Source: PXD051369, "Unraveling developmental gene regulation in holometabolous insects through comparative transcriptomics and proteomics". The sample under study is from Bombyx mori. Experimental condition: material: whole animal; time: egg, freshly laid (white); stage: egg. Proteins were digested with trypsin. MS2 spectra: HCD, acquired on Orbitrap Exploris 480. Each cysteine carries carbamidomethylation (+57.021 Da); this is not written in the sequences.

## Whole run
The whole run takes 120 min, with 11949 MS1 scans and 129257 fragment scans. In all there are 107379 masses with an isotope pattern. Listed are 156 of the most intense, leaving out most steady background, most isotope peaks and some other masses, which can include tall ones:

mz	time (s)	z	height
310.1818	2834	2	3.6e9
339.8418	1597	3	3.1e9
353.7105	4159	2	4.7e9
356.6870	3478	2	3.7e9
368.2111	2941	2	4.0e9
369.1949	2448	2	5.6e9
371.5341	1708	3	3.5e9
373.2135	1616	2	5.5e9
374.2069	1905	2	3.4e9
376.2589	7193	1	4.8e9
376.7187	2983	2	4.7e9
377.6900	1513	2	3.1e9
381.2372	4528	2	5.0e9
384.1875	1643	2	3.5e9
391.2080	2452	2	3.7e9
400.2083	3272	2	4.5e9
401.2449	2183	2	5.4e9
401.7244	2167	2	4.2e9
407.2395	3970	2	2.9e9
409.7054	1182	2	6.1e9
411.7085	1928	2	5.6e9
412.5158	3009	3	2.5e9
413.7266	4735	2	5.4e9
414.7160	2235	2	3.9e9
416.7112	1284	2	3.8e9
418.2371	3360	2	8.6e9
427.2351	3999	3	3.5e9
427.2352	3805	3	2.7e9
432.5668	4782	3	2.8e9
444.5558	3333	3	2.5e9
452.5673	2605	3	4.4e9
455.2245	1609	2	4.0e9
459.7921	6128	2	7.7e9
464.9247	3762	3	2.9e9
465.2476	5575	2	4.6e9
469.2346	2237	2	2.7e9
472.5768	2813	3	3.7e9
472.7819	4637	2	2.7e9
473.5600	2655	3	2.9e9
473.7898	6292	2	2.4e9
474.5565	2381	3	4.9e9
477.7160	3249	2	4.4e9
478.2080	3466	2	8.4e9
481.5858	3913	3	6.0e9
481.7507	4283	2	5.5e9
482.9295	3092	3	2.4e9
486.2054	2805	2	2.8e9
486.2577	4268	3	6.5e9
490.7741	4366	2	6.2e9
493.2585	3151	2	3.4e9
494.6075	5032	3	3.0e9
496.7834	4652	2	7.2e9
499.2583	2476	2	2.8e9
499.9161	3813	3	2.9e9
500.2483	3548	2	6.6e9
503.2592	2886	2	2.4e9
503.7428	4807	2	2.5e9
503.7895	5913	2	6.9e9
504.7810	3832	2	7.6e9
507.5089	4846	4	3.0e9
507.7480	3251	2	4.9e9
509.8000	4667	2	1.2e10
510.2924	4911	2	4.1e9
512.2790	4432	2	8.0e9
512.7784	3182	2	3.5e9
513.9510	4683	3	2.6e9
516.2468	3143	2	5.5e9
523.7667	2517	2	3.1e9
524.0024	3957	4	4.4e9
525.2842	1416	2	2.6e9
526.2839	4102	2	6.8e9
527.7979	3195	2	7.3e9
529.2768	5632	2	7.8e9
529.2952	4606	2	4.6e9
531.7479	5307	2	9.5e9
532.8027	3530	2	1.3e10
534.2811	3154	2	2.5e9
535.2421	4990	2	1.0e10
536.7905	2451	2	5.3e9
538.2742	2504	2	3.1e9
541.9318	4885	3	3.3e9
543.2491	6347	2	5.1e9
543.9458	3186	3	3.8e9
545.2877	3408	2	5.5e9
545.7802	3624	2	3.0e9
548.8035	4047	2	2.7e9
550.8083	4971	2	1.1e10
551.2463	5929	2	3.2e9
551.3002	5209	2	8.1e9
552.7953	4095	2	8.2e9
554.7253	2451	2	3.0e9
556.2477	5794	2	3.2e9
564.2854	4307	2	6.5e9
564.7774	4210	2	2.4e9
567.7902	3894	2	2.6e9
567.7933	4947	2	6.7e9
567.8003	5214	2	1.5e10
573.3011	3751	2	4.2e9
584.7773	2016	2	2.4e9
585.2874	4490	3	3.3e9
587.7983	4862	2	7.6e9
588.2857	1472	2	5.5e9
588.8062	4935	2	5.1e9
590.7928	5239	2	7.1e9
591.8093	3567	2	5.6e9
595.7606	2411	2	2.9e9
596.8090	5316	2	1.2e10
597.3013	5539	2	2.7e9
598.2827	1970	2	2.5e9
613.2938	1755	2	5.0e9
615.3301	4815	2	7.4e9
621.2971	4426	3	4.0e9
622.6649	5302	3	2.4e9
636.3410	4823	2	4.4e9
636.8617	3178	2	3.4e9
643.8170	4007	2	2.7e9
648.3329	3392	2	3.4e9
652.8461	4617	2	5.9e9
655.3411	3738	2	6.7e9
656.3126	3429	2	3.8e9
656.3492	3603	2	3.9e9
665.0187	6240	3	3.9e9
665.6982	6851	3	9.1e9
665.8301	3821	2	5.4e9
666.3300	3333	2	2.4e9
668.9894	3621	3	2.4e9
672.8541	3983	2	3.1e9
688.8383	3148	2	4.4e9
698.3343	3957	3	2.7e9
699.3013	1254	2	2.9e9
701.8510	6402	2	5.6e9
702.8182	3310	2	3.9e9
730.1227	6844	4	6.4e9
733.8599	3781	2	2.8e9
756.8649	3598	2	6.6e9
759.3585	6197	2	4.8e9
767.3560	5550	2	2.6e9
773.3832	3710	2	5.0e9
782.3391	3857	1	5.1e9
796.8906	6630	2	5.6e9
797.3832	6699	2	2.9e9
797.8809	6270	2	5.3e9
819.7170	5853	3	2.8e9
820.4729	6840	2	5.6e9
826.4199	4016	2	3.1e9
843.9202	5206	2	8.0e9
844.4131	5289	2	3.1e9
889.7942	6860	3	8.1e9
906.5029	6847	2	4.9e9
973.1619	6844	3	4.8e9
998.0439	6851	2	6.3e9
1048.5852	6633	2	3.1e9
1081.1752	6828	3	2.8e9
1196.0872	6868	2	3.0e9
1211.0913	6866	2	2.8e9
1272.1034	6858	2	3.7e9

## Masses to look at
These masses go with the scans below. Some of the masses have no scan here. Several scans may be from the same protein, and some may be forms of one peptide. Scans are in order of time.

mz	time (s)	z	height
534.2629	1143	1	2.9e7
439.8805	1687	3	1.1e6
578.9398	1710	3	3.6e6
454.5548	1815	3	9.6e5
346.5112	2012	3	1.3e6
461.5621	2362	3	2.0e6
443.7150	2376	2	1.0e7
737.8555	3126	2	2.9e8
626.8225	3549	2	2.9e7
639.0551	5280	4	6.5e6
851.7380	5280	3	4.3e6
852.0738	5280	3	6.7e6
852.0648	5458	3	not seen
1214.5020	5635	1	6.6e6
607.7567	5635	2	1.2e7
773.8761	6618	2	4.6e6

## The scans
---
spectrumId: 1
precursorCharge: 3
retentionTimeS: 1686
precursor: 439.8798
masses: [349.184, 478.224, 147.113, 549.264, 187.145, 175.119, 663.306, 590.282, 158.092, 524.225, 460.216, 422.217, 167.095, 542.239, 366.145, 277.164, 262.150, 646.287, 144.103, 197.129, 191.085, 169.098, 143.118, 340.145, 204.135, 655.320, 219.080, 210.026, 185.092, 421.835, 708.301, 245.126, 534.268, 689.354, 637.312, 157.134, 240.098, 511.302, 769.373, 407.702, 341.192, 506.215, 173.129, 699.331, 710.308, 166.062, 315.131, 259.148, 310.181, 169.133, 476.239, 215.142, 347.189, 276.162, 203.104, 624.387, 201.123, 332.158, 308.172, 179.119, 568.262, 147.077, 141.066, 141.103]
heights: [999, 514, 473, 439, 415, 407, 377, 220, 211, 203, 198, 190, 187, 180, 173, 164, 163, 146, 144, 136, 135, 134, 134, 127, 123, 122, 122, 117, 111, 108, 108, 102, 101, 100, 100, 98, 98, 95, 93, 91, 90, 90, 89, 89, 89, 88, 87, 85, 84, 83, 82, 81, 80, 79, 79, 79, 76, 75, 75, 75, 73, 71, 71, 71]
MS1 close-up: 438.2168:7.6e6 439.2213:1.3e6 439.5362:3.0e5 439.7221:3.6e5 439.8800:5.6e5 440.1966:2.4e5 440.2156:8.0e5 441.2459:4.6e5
Candidate peptides:
- MAHTTLNAESSR (secure, 99%)
From: Kinesin-like protein (A0A8R2R9W8)
Labelled peaks: {"y1-NH3": 158.09, "y1": 175.12, "int(TT-H2O)": 185.09, "int(TL-CO)": 187.15, "int(TL-H2O)": 197.13, "int(TT)": 203.10, "int(TL)": 215.14, "y2-NH3": 245.13, "y2": 262.15, "int(NAE)": 315.13, "y6++": 332.16, "b3": 340.15, "y3": 349.18, "y4-H2O": 460.22, "y4": 478.22, "b5-H2O": 524.23, "b5": 542.24, "y5": 549.26, "b6-H2O": 637.31, "y6-NH3": 646.29, "b6": 655.32, "y6": 663.31, "b7": 769.37}

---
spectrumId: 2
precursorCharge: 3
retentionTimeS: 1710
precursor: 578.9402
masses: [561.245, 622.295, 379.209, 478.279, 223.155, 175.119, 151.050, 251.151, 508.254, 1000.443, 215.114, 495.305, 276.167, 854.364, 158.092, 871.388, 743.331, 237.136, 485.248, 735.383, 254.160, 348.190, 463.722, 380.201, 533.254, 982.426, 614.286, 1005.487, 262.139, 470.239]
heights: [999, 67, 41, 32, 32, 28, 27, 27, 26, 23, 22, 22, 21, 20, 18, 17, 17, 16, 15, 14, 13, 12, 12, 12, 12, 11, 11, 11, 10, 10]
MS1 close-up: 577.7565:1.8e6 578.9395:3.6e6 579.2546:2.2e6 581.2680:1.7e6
Candidate peptides:
- HIEQNIEQEEHSNK (secure, 99%)
From: t-SNARE coiled-coil homology domain-containing protein (A0A8R2R048)
Labelled peaks: {"a2": 223.16, "b2": 251.15, "y3": 348.19, "y4": 485.25, "b4": 508.25, "y13+++": 533.25, "y5": 614.29, "b5": 622.30, "b6": 735.38, "y6": 743.33, "y7-NH3": 854.36, "y7": 871.39, "y8-H2O": 982.43, "y8": 1000.44}

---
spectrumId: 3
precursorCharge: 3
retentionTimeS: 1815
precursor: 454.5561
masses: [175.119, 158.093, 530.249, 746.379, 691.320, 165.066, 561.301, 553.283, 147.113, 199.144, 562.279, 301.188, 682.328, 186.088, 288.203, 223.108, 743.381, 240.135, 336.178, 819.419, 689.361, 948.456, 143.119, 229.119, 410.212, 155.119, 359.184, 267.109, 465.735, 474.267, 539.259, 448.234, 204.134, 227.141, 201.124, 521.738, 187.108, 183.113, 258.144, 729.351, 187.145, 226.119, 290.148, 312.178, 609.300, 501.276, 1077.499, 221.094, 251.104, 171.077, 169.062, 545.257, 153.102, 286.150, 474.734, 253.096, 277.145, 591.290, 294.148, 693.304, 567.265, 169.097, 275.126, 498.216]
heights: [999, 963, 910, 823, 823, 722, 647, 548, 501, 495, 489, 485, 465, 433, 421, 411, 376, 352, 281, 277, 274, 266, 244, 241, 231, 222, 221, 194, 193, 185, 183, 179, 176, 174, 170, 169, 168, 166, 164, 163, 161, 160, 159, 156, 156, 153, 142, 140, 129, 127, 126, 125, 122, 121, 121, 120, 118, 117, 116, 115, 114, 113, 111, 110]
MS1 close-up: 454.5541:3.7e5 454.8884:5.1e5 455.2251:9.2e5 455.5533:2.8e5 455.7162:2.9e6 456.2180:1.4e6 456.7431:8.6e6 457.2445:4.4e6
Candidate peptides:
- NAVEEKENCLR (secure, 99%)
From: Kinesin-like protein (A0A8R2R9W8)
Labelled peaks: {"a2": 158.09, "b2-NH3": 169.06, "y1": 175.12, "b2": 186.09, "y2": 288.20, "y6++": 410.21, "y3": 448.23, "y7++": 474.73, "y8-H2O++": 530.25, "y8++": 539.26, "y4-NH3": 545.26, "y4": 562.28, "y5": 691.32, "y6": 819.42, "y7": 948.46, "y8": 1077.50}

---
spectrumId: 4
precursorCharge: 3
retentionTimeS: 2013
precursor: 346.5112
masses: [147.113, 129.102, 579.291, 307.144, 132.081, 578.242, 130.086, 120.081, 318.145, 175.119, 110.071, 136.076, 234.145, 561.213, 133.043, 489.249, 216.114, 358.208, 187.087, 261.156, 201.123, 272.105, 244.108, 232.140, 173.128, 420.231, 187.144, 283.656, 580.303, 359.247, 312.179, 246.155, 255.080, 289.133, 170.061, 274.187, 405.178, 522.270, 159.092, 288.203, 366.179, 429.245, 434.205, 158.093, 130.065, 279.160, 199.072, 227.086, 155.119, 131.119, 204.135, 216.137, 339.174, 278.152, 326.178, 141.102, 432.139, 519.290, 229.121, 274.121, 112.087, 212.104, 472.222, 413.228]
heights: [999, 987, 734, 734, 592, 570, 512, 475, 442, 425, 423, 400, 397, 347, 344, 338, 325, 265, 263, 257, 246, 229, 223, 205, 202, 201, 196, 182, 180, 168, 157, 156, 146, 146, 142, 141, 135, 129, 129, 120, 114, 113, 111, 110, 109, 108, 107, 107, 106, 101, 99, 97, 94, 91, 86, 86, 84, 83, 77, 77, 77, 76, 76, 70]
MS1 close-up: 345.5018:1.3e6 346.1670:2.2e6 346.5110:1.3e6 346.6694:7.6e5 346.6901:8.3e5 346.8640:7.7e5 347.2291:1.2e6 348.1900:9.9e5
Candidate peptides:
- GWVEHAPNK (secure, 99%)
From: Kinesin-like protein (A0A8R2R9W8)
Labelled peaks: {"immonium H": 110.07, "y1-H2O": 129.10, "y1-NH3": 130.09, "y1": 147.11, "immonium W": 159.09, "a2": 216.11, "b2": 244.11, "y2": 261.16, "y5++": 283.66, "y6-H2O++": 339.17, "y3": 358.21, "int(VEH)": 366.18, "y4": 429.25, "b4": 472.22}

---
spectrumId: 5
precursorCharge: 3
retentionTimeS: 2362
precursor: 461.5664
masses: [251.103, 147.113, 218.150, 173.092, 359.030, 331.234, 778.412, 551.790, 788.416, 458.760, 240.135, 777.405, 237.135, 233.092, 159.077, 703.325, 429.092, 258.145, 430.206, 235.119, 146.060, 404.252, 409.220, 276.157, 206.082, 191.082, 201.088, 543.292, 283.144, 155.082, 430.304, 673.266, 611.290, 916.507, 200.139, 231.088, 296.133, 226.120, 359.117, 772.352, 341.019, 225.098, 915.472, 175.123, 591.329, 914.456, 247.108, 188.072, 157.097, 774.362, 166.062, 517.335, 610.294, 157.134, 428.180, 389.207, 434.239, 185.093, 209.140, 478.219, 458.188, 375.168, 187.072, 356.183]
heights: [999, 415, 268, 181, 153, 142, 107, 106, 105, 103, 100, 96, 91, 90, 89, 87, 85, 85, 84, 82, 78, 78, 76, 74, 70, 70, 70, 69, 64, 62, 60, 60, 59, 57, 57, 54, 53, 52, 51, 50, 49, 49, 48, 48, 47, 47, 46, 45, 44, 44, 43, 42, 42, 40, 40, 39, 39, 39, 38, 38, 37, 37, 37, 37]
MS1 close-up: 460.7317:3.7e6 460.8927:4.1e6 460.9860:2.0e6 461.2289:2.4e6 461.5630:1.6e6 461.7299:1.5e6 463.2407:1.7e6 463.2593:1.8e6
Candidate peptides:
- HSAILSAPQSDEK (probable, 90%)
From: t-SNARE coiled-coil homology domain-containing protein (A0A8R2R048)
Labelled peaks: {"y1": 147.11, "b2": 225.10, "y2-H2O": 258.15, "y2": 276.16, "b3": 296.13, "b4": 409.22, "y4": 478.22, "b6-H2O": 591.33, "y6": 703.33, "y7": 774.36}

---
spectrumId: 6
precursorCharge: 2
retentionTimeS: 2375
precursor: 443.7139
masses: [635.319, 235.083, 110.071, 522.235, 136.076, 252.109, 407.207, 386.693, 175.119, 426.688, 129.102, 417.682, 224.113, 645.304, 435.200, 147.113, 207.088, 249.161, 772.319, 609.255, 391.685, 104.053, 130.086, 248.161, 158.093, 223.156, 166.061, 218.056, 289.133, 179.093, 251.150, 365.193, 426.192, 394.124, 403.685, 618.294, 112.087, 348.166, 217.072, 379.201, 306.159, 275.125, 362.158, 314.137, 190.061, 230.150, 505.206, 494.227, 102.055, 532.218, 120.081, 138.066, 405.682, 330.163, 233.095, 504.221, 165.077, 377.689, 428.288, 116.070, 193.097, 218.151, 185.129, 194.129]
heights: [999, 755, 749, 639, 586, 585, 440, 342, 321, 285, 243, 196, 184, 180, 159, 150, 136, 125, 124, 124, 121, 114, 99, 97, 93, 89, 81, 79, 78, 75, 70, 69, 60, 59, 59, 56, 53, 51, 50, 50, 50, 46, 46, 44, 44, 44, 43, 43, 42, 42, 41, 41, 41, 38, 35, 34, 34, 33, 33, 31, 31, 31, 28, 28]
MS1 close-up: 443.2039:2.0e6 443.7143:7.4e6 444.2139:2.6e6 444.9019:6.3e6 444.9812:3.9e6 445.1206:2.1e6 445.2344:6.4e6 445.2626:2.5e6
Candidate peptides:
- NHLDTMR (secure, 99%)
From: Vitelline membrane protein P90 (vmp90, R4I4E8)
Labelled peaks: {"immonium M": 104.05, "immonium H": 110.07, "immonium R-NH3": 112.09, "y1-NH3": 158.09, "y1": 175.12, "int(HL-CO)": 223.16, "a2": 224.11, "int(TM)": 233.10, "b2-NH3": 235.08, "int(HL)": 251.15, "b2": 252.11, "y2-NH3": 289.13, "y2": 306.16, "b3-NH3": 348.17, "b3": 365.19, "y6-H2O++": 377.69, "y6++": 386.69, "y3": 407.21, "p-NH3++": 435.20, "y4-H2O": 504.22, "y4-NH3": 505.21, "y4": 522.24, "y5-NH3": 618.29, "y5": 635.32}

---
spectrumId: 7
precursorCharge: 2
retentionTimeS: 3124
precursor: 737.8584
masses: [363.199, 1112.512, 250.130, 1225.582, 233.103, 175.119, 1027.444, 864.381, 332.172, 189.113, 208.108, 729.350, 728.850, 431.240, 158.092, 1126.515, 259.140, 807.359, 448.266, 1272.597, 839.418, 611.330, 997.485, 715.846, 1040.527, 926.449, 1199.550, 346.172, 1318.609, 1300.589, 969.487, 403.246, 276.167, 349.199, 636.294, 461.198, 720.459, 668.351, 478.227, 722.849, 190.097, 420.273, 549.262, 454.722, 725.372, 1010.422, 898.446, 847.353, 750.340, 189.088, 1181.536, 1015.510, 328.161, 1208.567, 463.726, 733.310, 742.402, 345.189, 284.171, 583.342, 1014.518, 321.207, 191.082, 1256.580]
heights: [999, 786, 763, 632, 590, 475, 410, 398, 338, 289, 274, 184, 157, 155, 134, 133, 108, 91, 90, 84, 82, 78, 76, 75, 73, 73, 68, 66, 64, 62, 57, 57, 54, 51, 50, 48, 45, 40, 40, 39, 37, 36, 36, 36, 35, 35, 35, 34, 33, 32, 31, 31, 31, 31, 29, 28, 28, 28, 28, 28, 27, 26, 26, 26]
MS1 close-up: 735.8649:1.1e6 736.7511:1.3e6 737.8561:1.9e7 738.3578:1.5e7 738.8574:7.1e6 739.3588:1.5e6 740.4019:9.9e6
Candidate peptides: unassigned

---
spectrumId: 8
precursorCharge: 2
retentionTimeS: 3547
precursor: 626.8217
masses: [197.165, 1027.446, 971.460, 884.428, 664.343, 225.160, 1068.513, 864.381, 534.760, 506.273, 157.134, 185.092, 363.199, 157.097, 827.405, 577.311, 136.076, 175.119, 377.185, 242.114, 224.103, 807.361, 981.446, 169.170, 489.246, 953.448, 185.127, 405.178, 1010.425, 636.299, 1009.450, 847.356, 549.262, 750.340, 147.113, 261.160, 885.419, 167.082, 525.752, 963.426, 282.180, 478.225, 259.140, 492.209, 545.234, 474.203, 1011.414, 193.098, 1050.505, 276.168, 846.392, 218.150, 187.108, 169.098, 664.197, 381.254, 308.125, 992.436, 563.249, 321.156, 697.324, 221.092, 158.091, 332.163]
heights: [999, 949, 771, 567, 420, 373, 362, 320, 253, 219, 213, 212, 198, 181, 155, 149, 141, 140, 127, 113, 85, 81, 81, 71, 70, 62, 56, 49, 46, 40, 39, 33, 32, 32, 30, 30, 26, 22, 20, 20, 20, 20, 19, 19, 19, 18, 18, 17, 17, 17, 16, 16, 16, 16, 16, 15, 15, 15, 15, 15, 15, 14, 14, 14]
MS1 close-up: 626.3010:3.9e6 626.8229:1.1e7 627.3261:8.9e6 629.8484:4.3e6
Candidate peptides:
- ALPSGYSAPAYR (secure, 99%)
From: Vitelline membrane protein P90 (vmp90, R4I4E8)
Labelled peaks: {"immonium Y": 136.08, "int(PS-CO)": 157.10, "a2": 157.13, "y1-NH3": 158.09, "int(PS-H2O)": 167.08, "int(AP)": 169.10, "y1": 175.12, "int(PS)": 185.09, "b2": 185.13, "int(GY-CO)": 193.10, "int(GY)": 221.09, "int(PSG-H2O)": 224.10, "int(PSG)": 242.11, "b3": 282.18, "int(SGY)": 308.13, "y2-NH3": 321.16, "int(PAY)": 332.16, "int(PSGY)": 405.18, "y4-NH3": 489.25, "int(PSGYS)": 492.21, "y4": 506.27, "y10-H2O++": 525.75, "y10++": 534.76, "int(PSGYSA)": 563.25, "y5": 577.31, "y6": 664.34, "y7": 827.41, "y8": 884.43, "y9-H2O": 953.45, "y9": 971.46, "y10-H2O": 1050.51, "y10": 1068.51}

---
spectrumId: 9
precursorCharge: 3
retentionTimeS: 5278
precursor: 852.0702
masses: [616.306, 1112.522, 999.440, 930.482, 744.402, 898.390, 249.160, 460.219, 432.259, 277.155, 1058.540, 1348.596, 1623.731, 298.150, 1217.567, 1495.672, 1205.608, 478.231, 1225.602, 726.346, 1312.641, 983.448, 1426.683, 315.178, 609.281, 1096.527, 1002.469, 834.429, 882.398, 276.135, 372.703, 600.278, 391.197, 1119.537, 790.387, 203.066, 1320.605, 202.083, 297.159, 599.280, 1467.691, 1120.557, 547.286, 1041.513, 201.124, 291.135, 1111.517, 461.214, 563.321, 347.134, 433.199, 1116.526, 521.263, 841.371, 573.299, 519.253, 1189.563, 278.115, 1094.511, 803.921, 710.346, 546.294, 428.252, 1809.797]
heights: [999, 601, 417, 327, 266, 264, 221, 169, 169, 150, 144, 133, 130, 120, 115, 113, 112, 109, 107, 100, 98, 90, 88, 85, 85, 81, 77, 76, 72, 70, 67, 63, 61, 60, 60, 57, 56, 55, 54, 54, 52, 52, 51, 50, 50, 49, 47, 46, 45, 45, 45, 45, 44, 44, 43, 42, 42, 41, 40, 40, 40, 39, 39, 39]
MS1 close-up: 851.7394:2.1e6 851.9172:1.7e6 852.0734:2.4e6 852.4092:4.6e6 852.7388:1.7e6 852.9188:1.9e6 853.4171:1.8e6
Candidate peptides:
- DSLNGFRPDNTMFQWKPSQER via the M+1 peak (secure, 99%)
From: Vitelline membrane protein P90 (vmp90, R4I4E8)
Labelled peaks: {"int(SL)": 201.12, "b2": 203.07, "int(FQ)": 276.14, "y6++": 372.70, "y4": 519.25, "y8-NH3++": 521.26, "y5-NH3": 599.28, "b11-H2O++": 600.28, "b11++": 609.28, "y5": 616.31, "y11-H2O++": 710.35, "y6": 744.40, "b7": 790.39, "y14++": 882.40, "y7": 930.48, "b9": 1002.47, "y8-NH3": 1041.51, "y8": 1058.54, "b10": 1116.53, "y18++": 1119.54, "a11": 1189.56, "y9": 1205.61, "b11": 1217.57, "a12": 1320.61, "b12": 1348.60, "b13": 1495.67, "b14": 1623.73, "b15": 1809.80}

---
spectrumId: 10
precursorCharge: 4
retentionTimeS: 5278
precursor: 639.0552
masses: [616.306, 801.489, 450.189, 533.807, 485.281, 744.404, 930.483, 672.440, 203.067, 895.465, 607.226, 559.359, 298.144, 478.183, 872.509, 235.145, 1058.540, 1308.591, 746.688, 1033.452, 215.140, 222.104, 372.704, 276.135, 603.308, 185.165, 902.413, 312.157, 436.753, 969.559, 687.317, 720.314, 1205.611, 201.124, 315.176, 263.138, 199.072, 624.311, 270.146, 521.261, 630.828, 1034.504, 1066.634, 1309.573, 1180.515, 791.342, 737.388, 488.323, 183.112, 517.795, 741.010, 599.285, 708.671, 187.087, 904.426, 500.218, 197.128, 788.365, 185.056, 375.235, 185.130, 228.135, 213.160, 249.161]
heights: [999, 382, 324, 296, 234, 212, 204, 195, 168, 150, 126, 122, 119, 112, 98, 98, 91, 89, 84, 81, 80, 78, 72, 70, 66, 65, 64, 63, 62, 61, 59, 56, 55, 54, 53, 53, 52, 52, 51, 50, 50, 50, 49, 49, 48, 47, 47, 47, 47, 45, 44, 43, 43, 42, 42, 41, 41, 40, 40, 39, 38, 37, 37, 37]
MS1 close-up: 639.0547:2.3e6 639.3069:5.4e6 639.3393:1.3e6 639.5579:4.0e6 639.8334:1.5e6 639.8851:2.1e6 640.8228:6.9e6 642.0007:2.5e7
Candidate peptides:
- DSLNGFRPDNTMFQWKPSQER (probable, 90%)
From: Vitelline membrane protein P90 (vmp90, R4I4E8)
Labelled peaks: {"b2-H2O": 185.06, "b2": 203.07, "y6++": 372.70, "y8-NH3++": 521.26, "y5-NH3": 599.29, "y9++": 603.31, "y5": 616.31, "y17+++": 708.67, "y6": 744.40, "y18+++": 746.69, "y7": 930.48, "y8": 1058.54, "y9": 1205.61}

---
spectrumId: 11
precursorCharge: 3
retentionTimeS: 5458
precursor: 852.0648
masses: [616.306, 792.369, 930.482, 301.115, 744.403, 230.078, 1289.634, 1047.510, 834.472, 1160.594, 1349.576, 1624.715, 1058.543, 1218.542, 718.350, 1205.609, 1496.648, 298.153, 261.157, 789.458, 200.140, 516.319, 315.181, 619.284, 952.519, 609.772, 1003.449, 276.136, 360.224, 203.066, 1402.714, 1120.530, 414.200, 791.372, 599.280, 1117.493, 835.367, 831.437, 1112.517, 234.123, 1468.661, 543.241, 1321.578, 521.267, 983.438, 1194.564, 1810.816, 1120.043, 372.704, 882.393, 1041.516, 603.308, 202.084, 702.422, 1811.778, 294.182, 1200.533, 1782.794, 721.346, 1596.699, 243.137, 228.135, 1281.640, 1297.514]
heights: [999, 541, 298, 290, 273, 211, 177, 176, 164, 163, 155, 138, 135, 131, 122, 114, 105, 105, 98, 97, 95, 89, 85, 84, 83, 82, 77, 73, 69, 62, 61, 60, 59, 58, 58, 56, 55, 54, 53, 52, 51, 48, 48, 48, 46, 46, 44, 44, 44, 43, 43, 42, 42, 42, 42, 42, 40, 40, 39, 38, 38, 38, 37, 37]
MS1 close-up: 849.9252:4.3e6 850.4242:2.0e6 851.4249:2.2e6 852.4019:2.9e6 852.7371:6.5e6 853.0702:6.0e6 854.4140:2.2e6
Compared with scan 10, this peptide measures about 0.98 Da heavier. Shared peaks include that scan's b2, y5, y6, y6++, y7, y8, y9 and y9++.
Candidate peptides:
- DSLN(+0.98)GFRPDNTMFQWKPSQER (probable, 95%)
From: Vitelline membrane protein P90 (vmp90, R4I4E8)
Labelled peaks: {"int(DN-CO)": 202.08, "b2": 203.07, "int(DN)": 230.08, "int(FQ)": 276.14, "int(WK)": 315.18, "y6++": 372.70, "y8-NH3++": 521.27, "y5-NH3": 599.28, "y9++": 603.31, "b11++": 609.77, "y5": 616.31, "y6": 744.40, "b7": 791.37, "y7": 930.48, "b9": 1003.45, "y8-NH3": 1041.52, "y8": 1058.54, "b10": 1117.49, "b11-H2O": 1200.53, "y9": 1205.61, "b11": 1218.54, "b12": 1349.58, "a13": 1468.66, "b13": 1496.65, "b14": 1624.72}

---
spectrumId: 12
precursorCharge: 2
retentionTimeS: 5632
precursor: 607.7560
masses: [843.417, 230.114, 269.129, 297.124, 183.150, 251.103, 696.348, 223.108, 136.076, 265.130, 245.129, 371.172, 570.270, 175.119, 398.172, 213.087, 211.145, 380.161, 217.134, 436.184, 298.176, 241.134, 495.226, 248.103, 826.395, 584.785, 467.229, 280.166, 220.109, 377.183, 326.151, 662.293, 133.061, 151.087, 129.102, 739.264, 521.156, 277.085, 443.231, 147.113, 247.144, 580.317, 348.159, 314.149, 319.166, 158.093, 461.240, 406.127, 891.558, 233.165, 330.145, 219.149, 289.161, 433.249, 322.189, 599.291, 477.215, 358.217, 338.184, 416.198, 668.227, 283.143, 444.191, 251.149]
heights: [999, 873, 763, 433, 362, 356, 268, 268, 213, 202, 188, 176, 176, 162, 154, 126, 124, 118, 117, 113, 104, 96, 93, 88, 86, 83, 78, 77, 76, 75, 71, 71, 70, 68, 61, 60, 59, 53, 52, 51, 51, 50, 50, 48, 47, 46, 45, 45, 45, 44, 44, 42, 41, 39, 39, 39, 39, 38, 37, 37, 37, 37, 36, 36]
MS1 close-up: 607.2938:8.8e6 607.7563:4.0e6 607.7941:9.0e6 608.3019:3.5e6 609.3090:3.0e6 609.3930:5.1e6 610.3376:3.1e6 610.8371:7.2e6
Candidate peptides:
- M(+15.99)EEDFAVFPN (secure, 99%)
From: Vitelline membrane protein P90 (vmp90, R4I4E8)
Labelled peaks: {"y1": 133.06, "y2-NH3": 213.09, "y2": 230.11, "b2": 277.09, "y3": 377.18, "b3": 406.13, "b4": 521.16, "b5": 668.23, "b6": 739.26}

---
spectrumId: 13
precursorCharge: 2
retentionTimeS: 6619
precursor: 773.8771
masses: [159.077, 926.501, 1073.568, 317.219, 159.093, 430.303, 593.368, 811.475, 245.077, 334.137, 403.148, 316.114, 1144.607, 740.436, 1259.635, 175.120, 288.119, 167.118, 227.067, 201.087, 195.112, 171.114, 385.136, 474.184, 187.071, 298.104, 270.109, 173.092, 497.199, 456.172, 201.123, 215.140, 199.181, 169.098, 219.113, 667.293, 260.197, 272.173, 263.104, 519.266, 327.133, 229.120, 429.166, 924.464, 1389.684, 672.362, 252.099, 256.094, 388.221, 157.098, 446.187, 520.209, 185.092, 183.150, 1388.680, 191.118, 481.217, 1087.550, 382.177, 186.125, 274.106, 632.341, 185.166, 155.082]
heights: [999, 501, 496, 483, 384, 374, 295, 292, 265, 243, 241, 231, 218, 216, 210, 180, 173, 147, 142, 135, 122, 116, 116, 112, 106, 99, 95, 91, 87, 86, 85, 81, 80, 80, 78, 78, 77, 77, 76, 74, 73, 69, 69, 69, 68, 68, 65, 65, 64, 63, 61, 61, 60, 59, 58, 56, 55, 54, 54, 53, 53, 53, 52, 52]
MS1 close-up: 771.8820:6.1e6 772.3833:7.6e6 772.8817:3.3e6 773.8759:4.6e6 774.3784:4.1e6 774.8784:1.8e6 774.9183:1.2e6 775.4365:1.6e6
Candidate peptides:
- SAEDAFDAFYLGLK (secure, 99%)
From: Kinesin-like protein (A0A8R2R9W8)
Labelled peaks: {"b2": 159.08, "int(LG)": 171.11, "int(AE-CO)": 173.09, "int(DA)": 187.07, "int(AF-CO)": 191.12, "int(AE)": 201.09, "int(AF)": 219.11, "int(ED-H2O)": 227.07, "int(ED)": 245.08, "y2": 260.20, "int(FD)": 263.10, "b3-H2O": 270.11, "b3": 288.12, "int(AED-H2O)": 298.10, "int(AED)": 316.11, "y3": 317.22, "int(AFY)": 382.18, "b4-H2O": 385.14, "b4": 403.15, "y4": 430.30, "a5": 446.19, "b5-H2O": 456.17, "b5": 474.18, "y5": 593.37, "y6": 740.44, "y7": 811.48, "y8": 926.50, "y9": 1073.57, "y10": 1144.61, "y11": 1259.64, "y12": 1388.68, "y12 isotope": 1389.68}

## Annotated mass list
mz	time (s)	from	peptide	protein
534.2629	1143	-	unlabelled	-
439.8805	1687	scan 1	MAHTTLNAESSR	Kinesin-like protein (A0A8R2R9W8)
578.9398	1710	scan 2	HIEQNIEQEEHSNK	t-SNARE coiled-coil homology domain-containing protein (A0A8R2R048)
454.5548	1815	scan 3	NAVEEKENCLR	Kinesin-like protein (A0A8R2R9W8)
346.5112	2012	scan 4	GWVEHAPNK	Kinesin-like protein (A0A8R2R9W8)
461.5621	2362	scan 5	HSAILSAPQSDEK	t-SNARE coiled-coil homology domain-containing protein (A0A8R2R048)
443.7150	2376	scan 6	NHLDTMR	vmp90
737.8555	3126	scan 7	unlabelled	-
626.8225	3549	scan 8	ALPSGYSAPAYR	vmp90
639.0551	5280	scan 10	DSLNGFRPDNTMFQWKPSQER	vmp90
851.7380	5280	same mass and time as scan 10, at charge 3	DSLNGFRPDNTMFQWKPSQER	vmp90
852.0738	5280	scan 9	DSLNGFRPDNTMFQWKPSQER via the M+1 peak	vmp90
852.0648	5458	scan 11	DSLN(+0.98)GFRPDNTMFQWKPSQER	vmp90
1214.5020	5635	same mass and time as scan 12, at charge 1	M(+15.99)EEDFAVFPN	vmp90
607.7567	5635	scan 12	M(+15.99)EEDFAVFPN	vmp90
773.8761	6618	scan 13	SAEDAFDAFYLGLK	Kinesin-like protein (A0A8R2R9W8)

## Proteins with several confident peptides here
- Scans 1, 3, 4 and 13: 4 peptides of Kinesin-like protein (A0A8R2R9W8). These scans cover residues 268-281, 285-296, 645-655 and 738-746 of its 868 residues.
- Scans 2 and 5: 2 peptides of t-SNARE coiled-coil homology domain-containing protein (A0A8R2R048). These scans cover residues 61-73 and 98-111 of its 305 residues.
- Scans 6, 8, 9, 10, 11 and 12: 4 peptides of Vitelline membrane protein P90 (vmp90, R4I4E8). These scans cover residues 553-559, 596-616 and 663-684 of its 719 residues.